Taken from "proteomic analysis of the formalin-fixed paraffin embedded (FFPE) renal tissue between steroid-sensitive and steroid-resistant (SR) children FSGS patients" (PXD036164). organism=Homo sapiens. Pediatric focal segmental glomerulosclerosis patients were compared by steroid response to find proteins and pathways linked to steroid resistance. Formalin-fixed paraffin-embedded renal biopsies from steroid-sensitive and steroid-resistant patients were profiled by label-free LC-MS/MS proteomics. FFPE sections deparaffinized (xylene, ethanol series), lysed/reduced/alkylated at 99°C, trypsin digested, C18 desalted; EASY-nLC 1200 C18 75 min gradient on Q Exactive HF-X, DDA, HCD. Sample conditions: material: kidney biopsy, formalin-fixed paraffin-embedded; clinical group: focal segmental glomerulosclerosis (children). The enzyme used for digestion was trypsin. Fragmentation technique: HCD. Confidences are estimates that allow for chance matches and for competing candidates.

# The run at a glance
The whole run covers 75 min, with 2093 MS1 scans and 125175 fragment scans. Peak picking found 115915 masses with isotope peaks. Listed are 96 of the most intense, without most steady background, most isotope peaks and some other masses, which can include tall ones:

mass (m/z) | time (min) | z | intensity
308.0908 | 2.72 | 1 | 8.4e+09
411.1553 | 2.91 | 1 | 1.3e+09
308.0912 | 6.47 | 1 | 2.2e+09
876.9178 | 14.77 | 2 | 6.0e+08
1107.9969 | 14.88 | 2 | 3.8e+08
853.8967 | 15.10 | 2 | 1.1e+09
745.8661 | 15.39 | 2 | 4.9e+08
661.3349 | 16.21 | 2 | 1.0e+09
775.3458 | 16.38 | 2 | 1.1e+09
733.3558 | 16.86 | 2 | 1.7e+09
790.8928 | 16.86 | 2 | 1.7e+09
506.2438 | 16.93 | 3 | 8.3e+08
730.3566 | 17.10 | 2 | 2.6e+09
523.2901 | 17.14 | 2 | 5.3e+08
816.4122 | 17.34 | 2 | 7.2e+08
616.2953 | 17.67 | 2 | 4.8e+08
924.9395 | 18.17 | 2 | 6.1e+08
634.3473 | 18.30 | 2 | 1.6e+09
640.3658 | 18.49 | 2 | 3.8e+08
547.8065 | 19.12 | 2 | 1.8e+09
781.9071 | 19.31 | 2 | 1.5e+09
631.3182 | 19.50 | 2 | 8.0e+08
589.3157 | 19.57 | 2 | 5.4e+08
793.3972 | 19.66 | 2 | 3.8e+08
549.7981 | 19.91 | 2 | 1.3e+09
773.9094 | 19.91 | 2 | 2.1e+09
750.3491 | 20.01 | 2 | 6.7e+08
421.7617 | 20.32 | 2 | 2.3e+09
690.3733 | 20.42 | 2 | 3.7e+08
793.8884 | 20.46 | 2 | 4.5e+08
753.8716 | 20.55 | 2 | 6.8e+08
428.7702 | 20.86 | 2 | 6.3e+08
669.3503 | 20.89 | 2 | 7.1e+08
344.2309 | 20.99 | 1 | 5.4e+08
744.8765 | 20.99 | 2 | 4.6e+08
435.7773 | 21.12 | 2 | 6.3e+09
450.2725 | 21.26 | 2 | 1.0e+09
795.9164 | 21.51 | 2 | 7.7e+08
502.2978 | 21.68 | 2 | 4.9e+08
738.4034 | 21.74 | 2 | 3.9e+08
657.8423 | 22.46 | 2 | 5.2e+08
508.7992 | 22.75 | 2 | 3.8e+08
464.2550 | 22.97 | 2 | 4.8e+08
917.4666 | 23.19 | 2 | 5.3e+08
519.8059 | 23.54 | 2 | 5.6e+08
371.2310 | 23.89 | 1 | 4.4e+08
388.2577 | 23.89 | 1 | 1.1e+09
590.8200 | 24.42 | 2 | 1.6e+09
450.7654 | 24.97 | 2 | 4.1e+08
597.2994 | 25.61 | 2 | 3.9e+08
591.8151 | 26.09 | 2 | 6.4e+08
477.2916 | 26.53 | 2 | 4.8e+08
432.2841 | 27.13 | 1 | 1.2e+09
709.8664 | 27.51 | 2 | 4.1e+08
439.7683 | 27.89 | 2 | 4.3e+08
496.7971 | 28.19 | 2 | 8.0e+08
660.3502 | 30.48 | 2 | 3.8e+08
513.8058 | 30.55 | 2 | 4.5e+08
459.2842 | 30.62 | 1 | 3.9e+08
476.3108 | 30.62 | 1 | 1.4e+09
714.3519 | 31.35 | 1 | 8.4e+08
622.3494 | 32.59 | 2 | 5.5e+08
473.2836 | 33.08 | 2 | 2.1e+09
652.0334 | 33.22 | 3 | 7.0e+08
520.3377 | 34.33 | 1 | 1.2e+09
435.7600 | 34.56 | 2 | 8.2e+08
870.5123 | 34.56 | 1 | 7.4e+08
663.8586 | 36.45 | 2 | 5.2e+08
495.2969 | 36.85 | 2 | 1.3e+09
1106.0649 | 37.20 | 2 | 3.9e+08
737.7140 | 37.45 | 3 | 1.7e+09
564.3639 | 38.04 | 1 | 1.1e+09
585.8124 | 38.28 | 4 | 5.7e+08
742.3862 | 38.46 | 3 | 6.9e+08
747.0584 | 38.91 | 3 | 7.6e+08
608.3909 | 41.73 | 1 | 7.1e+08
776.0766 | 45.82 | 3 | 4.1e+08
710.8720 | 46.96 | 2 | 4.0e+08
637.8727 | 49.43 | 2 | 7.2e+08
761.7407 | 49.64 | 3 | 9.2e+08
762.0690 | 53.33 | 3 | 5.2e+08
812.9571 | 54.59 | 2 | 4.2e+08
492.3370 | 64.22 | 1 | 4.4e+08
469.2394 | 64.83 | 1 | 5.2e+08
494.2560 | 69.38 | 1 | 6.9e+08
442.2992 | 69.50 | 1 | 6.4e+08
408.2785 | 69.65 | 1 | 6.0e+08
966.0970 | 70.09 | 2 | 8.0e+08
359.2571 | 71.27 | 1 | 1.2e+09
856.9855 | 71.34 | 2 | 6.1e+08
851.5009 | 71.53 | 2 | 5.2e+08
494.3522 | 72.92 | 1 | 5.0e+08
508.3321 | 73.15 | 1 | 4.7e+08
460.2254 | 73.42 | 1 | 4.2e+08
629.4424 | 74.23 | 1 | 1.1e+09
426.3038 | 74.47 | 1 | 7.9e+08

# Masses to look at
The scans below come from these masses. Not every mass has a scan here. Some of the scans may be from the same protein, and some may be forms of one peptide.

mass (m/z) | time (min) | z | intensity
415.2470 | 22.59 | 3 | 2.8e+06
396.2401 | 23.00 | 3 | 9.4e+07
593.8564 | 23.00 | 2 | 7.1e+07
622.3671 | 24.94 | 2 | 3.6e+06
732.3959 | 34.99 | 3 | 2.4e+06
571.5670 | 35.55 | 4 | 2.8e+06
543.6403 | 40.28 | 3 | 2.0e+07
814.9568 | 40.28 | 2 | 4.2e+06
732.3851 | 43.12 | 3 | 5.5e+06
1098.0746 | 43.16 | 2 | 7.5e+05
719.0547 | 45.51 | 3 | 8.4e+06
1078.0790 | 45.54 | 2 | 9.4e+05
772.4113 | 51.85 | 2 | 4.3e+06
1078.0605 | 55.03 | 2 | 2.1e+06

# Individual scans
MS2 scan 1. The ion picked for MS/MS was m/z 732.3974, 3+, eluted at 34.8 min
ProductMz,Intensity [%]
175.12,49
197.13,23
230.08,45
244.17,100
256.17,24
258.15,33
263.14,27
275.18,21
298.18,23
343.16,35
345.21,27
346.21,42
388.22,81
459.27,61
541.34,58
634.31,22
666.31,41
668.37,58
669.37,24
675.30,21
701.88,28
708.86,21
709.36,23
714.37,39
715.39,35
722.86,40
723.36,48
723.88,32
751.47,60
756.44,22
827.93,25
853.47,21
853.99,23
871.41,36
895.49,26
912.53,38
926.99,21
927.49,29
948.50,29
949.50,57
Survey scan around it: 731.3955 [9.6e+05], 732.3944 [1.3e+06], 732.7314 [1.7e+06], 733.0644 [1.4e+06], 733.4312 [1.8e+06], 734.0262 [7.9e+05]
Assigned peaks:
244.17 → y(2) +PK
345.21 → y(3) +T
541.34 → y(5) +PV
751.47 → y(7) +PI
853.47 → y(15)++
926.99 → y(16)++ +M(+15.99)
230.08 → b(2) +ND
343.16 → b(3) +L
666.31 → b(11)++
827.93 → b(14)++ +IPI
298.18 → int(PVT)
927.49 → y(16)++ M+1
Proposed sequence: NDLM(+15.99)EYAK(+28.03)QHGIPIPVTPK - 35%
From: Argininosuccinate synthase (ASS1, P00966), if the peptide is right

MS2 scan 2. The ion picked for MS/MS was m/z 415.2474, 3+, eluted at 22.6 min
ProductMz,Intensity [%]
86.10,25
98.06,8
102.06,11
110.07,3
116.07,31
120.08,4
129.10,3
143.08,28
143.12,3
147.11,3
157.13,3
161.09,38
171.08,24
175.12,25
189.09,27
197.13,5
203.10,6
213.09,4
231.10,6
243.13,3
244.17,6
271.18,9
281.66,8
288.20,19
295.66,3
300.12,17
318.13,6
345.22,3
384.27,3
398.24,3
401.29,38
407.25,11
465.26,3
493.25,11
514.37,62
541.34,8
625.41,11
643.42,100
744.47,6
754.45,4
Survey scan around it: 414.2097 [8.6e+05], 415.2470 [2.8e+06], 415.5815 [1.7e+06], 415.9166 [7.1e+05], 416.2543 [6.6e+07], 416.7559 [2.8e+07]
Assigned peaks:
147.11 → y(1) +K
244.17 → y(2) +P
345.22 → y(3) +T
541.34 → y(5) +PV
493.25 → b(4)
295.66 → b(5)++ +P
129.10 → y(1)-H2O
465.26 → a(4)
86.10 → Imm-L/I
110.07 → Imm-H
Proposed sequence: QH(+57.02)GIPIPVTPK - 25%; or PPRAFC(+57.02)LLLR isolated at M+1 - 10%; or (+57.02)-QHGIPIPVTPK - 10%
From: Argininosuccinate synthase (ASS1, P00966), if the peptide is right

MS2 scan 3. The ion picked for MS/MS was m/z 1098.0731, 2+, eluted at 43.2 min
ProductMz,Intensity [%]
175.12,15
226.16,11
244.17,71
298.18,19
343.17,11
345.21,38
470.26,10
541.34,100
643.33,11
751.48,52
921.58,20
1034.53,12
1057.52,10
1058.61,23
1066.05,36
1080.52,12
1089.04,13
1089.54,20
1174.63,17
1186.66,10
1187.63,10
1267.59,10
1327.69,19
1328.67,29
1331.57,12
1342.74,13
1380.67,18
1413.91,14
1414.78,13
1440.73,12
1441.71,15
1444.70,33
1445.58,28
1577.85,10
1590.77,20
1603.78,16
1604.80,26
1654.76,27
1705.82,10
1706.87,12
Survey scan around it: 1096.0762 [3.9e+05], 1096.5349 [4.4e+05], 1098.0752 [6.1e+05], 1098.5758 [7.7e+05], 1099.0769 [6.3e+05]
Assigned peaks:
244.17 → y(2) +PK
345.21 → y(3) +T
541.34 → y(5) +PV
751.48 → y(7) +PI
921.58 → y(9) +GI
343.17 → b(3) +NDL
1331.57 → b(11)
226.16 → y(2)-H2O
1380.67 → b(12)-CH4SO
1089.54 → prec-NH3++
298.18 → int(PVT)
Proposed sequence: NDLM(+15.99)EYAK(+27.99)QHGIPIPVTPK - 40%
From: Argininosuccinate synthase (ASS1, P00966), if the peptide is right

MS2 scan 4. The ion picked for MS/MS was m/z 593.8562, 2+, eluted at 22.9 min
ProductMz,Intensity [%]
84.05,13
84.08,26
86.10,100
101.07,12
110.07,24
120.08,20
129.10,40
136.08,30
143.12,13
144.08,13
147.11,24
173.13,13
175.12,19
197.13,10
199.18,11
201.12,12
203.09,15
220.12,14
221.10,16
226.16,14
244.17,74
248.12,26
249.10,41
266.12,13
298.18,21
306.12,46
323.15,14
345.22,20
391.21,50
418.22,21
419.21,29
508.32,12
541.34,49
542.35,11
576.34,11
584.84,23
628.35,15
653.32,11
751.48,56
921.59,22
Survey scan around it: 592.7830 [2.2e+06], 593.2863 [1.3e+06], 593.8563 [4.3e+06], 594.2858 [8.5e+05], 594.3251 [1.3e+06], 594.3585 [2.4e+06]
Assigned peaks:
147.11 → y(1) +K
244.17 → y(2) +P
345.22 → y(3) +T
541.34 → y(5) +PV
751.48 → y(7) +PI
921.59 → y(9) +GI
266.12 → b(2) +QH
323.15 → b(3) +G
129.10 → y(1)-H2O
226.16 → y(2)-H2O
248.12 → b(2)-H2O
249.10 → b(2)-NH3
306.12 → b(3)-NH3
418.22 → b(4)-H2O
419.21 → b(4)-NH3
101.07 → a(1)
173.13 → int(VT-CO)
197.13 → int(PV)
201.12 → int(VT)
298.18 → int(PVT)
508.32 → int(PIPVT)
84.05 → Imm-Q-NH3
84.08 → Imm-K-NH3
86.10 → Imm-L/I
110.07 → Imm-H
Proposed sequence: QHGIPIPVTPK - 99%
From: Argininosuccinate synthase (ASS1, P00966)

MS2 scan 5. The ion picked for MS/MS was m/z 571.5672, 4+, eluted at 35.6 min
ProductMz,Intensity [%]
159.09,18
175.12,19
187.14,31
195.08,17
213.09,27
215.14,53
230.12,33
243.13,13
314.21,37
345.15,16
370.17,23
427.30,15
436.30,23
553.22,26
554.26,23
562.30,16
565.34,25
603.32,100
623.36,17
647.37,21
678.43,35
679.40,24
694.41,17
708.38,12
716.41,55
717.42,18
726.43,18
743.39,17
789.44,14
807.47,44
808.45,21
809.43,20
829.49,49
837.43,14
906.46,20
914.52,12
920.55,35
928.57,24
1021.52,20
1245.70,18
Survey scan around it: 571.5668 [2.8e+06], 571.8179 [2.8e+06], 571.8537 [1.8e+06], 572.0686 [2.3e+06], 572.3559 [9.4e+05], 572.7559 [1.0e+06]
Assigned peaks: no assignments
Proposed sequence: no peptide assigned

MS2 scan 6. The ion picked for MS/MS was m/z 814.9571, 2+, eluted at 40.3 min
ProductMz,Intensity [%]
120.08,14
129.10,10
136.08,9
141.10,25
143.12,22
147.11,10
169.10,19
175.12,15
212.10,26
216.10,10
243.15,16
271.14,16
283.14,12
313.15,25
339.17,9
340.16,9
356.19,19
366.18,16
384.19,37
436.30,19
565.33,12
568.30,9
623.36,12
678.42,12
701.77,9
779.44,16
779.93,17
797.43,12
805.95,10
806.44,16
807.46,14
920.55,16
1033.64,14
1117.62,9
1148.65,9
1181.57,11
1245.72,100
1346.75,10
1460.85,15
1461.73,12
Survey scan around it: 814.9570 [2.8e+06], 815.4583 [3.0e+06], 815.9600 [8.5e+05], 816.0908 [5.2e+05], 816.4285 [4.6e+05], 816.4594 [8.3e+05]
Assigned peaks:
147.11 → y(1) +K
436.30 → y(3) +FK(+14.02)
565.33 → y(4) +E
678.42 → y(5) +I
807.46 → y(6) +E
920.55 → y(7) +L
1033.64 → y(8) +I
1148.65 → y(9) +D
1245.72 → y(10) +P
623.36 → y(10)++
1346.75 → y(11) +T
779.44 → y(13)++ +PN
169.10 → b(2) +AP
283.14 → b(3) +N
384.19 → b(4) +T
129.10 → y(1)-H2O
366.18 → b(4)-H2O
141.10 → a(2)
356.19 → a(4)
805.95 → prec-H2O++
806.44 → prec-NH3++
212.10 → int(PN)
216.10 → int(NT)
313.15 → int(PNT)
568.30 → int(PDILE)
120.08 → Imm-F
Proposed sequence: APNTPDILEIEFK(+14.02)K - 85%
From: Argininosuccinate synthase (ASS1, P00966)

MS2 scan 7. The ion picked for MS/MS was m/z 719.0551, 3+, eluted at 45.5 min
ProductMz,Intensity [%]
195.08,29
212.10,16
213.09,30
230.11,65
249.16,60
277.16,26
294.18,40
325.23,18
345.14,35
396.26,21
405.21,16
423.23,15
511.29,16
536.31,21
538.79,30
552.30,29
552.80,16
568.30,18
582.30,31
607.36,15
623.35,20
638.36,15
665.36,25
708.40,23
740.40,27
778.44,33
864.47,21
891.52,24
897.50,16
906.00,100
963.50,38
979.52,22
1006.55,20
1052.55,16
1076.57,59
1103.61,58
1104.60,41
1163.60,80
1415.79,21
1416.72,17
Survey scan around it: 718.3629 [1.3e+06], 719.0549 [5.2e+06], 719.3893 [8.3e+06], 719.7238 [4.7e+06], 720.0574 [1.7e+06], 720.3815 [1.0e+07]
Assigned peaks:
294.18 → y(2) +FK
423.23 → y(3) +E
536.31 → y(4) +I
665.36 → y(5) +E
778.44 → y(6) +L
891.52 → y(7) +I
1006.55 → y(8) +D
1103.61 → y(9) +P
552.30 → y(9)++
906.00 → y(16)++
230.11 → b(2) +TQ
345.14 → b(3) +D
740.40 → b(7)
1052.55 → b(10) +PNT
277.16 → y(2)-NH3
405.21 → y(3)-H2O
897.50 → y(16)-NH3++
212.10 → b(2)-H2O
213.09 → b(2)-NH3
325.23 → int(PAK(+28.03))
568.30 → int(PDILE)
607.36 → int(PAK(+28.03)APN)
Proposed sequence: TQDPAK(+28.03)APNTPDILEIEFK - 85%
From: Argininosuccinate synthase (ASS1, P00966)

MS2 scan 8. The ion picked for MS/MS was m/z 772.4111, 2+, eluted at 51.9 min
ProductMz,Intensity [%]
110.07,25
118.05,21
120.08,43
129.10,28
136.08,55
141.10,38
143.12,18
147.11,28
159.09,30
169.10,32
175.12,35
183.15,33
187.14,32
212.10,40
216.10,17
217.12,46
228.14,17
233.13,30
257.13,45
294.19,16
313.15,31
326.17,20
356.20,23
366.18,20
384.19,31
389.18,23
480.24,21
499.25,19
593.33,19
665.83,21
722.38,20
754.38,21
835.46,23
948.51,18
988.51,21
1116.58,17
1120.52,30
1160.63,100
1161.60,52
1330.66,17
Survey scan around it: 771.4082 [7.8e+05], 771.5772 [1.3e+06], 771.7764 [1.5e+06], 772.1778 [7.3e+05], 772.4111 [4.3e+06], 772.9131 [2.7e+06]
Compared with scan 6, this peptide measures about 85.09 Da lighter. Shared peaks include scan 6's b(2), b(4) and y(1). Moved by the same mass: scan 6's y(4) to 480.24 (y(3) here), y(5) to 593.33 (y(4) here), y(6) to 722.38 (y(5) here), y(7) to 835.46 (y(6) here), y(10) to 1160.63 (y(9) here).
Assigned peaks:
147.11 → y(1) +K
480.24 → y(3) +E(+57.02)F
593.33 → y(4) +I
722.38 → y(5) +E
835.46 → y(6) +L
1160.63 → y(9) +PDI
169.10 → b(2) +AP
384.19 → b(4) +NT
129.10 → y(1)-H2O
366.18 → b(4)-H2O
141.10 → a(2)
356.20 → a(4)
313.15 → int(PNT)
326.17 → int(PDI)
120.08 → Imm-F
Proposed sequence: APNTPDILEIE(+57.02)FK - 75%
From: Argininosuccinate synthase (ASS1, P00966), if the peptide is right

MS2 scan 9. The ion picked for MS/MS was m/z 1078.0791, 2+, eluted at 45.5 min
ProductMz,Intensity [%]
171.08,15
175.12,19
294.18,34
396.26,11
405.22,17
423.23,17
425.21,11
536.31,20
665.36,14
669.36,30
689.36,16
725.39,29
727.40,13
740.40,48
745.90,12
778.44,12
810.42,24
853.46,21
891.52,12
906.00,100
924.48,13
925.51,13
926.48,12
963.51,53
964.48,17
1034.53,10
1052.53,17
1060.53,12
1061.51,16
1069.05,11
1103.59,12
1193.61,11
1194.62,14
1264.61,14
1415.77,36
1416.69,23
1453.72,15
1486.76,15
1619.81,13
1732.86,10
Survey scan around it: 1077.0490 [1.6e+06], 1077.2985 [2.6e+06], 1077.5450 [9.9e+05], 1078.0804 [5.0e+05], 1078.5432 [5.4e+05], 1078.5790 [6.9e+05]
The same neutral mass as scan 7, in a different charge state and at about the same time. Shared peaks include that scan's y(2), y(3), y(4), y(5), y(6), y(7), y(9) and y(16)++.
Assigned peaks:
294.18 → y(2) +FK
423.23 → y(3) +E
536.31 → y(4) +I
665.36 → y(5) +E
778.44 → y(6) +L
891.52 → y(7) +I
1103.59 → y(9) +PD
1486.76 → y(13)
906.00 → y(16)++ +PAK(+28.03)
963.51 → y(17)++ +D
669.36 → b(6)
740.40 → b(7) +A
1052.53 → b(10) +PNT
1264.61 → b(12) +PD
689.36 → b(13)++ +I
745.90 → b(14)++ +L
1619.81 → b(15) +E
810.42 → b(15)++
405.22 → y(3)-H2O
1034.53 → b(10)-H2O
1069.05 → prec-H2O++
396.26 → int(PAK(+28.03)A)
Proposed sequence: TQDPAK(+28.03)APNTPDILEIEFK - 85%
From: Argininosuccinate synthase (ASS1, P00966)

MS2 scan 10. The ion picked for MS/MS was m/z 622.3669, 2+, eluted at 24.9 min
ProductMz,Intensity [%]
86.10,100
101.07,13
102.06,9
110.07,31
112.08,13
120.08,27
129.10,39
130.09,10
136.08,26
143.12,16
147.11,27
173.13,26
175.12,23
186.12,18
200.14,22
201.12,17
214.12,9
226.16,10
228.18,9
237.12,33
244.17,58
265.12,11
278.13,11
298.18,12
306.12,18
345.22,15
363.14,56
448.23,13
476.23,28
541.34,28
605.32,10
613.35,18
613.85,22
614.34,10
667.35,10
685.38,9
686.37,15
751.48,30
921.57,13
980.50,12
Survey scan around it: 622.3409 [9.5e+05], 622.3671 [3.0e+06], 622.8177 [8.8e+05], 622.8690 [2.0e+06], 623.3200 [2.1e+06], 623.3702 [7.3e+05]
Against scan 4, the neutral mass is about 57.02 Da heavier. Shared peaks include scan 4's y(1), y(2), y(3), y(5), y(7) and y(9).
Assigned peaks:
147.11 → y(1) +K
244.17 → y(2) +P
345.22 → y(3) +T
541.34 → y(5) +PV
751.48 → y(7) +PI
921.57 → y(9) +GI
129.10 → y(1)-H2O
130.09 → y(1)-NH3
226.16 → y(2)-H2O
306.12 → b(2)-NH3
363.14 → b(3)-NH3
476.23 → b(4)-NH3
685.38 → b(6)-H2O
686.37 → b(6)-NH3
101.07 → a(1)
613.35 → prec-H2O++
613.85 → prec-NH3++
173.13 → int(VT-CO)
201.12 → int(VT)
298.18 → int(PVT)
86.10 → Imm-L/I
110.07 → Imm-H
Proposed sequence: QH(+57.02)GIPIPVTPK - 70%
From: Argininosuccinate synthase (ASS1, P00966), if the peptide is right

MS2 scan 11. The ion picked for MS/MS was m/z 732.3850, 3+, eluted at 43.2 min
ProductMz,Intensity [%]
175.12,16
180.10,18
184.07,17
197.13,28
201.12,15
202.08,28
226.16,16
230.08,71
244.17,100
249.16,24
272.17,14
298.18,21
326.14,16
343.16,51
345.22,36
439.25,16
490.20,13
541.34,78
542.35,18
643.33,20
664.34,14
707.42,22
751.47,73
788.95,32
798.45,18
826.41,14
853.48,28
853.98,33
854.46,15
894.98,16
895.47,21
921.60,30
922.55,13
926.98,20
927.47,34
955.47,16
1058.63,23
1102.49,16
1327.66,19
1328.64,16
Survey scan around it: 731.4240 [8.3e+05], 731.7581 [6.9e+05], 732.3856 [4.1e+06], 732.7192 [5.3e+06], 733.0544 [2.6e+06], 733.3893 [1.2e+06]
Relative to scan 4, this peptide measures about 1008.44 Da heavier. Recurring here: scan 4's y(2), y(3), y(5), y(7) and y(9).
Assigned peaks:
244.17 → y(2) +PK
345.22 → y(3) +T
541.34 → y(5) +PV
751.47 → y(7) +PI
921.60 → y(9) +GI
1058.63 → y(10) +H
707.42 → y(13)++ +AK(+27.99)Q
788.95 → y(14)++ +Y
853.48 → y(15)++ +E
926.98 → y(16)++ +M(+15.99)
230.08 → b(2) +ND
343.16 → b(3) +L
490.20 → b(4) +M(+15.99)
226.16 → y(2)-H2O
326.14 → b(3)-NH3
202.08 → a(2)
197.13 → int(PV)
201.12 → int(VT)
298.18 → int(PVT)
853.98 → y(15)++ M+1
Proposed sequence: NDLM(+15.99)EYAK(+27.99)QHGIPIPVTPK - 90%
From: Argininosuccinate synthase (ASS1, P00966)

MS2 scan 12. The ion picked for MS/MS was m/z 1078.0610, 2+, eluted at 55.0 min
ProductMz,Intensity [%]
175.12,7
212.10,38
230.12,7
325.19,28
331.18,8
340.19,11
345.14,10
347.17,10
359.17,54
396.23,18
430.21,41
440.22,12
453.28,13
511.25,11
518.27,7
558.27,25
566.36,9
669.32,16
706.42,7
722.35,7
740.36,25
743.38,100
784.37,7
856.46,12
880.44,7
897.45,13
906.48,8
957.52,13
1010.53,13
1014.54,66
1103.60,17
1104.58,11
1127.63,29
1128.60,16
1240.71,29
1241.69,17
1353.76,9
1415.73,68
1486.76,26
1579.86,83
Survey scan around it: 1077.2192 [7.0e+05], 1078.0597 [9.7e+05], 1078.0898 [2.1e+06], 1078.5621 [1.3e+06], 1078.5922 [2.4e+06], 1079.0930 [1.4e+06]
Assigned peaks:
1103.60 → y(9)
1415.73 → y(12) +PNT
230.12 → b(2) +TQ
345.14 → b(3) +D
669.32 → b(6) +PAK(+27.99)
740.36 → b(7) +A
212.10 → b(2)-H2O
722.35 → b(7)-H2O
325.19 → int(PAK(+27.99))
396.23 → int(PAK(+27.99)A)
440.22 → int(DPAK(+27.99))
Proposed sequence: TQDPAK(+27.99)APNTPDILEIEFK - 40%
From: Argininosuccinate synthase (ASS1, P00966), if the peptide is right

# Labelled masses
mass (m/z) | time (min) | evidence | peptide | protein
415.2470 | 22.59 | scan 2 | QH(+57.02)GIPIPVTPK (only a guess) | ASS1, if the peptide is right
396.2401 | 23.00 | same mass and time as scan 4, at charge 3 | QHGIPIPVTPK | ASS1
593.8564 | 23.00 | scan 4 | QHGIPIPVTPK | ASS1
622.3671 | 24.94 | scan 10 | QH(+57.02)GIPIPVTPK (uncertain) | ASS1, if the peptide is right
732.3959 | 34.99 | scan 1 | NDLM(+15.99)EYAK(+28.03)QHGIPIPVTPK (only a guess) | ASS1, if the peptide is right
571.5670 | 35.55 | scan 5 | not assigned | -
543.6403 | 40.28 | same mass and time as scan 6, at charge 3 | APNTPDILEIEFK(+14.02)K | ASS1
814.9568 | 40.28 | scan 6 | APNTPDILEIEFK(+14.02)K | ASS1
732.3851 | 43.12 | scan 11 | NDLM(+15.99)EYAK(+27.99)QHGIPIPVTPK | ASS1
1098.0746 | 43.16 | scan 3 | NDLM(+15.99)EYAK(+27.99)QHGIPIPVTPK (only a guess) | ASS1, if the peptide is right
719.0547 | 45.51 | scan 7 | TQDPAK(+28.03)APNTPDILEIEFK | ASS1
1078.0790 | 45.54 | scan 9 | TQDPAK(+28.03)APNTPDILEIEFK | ASS1
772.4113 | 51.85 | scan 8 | APNTPDILEIE(+57.02)FK (uncertain) | ASS1, if the peptide is right
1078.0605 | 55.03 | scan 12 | TQDPAK(+27.99)APNTPDILEIEFK (only a guess) | ASS1, if the peptide is right

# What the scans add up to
- Scans 4, 6, 7, 9 and 11: 4 peptides of Argininosuccinate synthase (ASS1, P00966). These scans cover residues 158-176 and 210-229 of its 412 residues. Scans 1, 2, 3, 8, 10 and 12 may belong here too.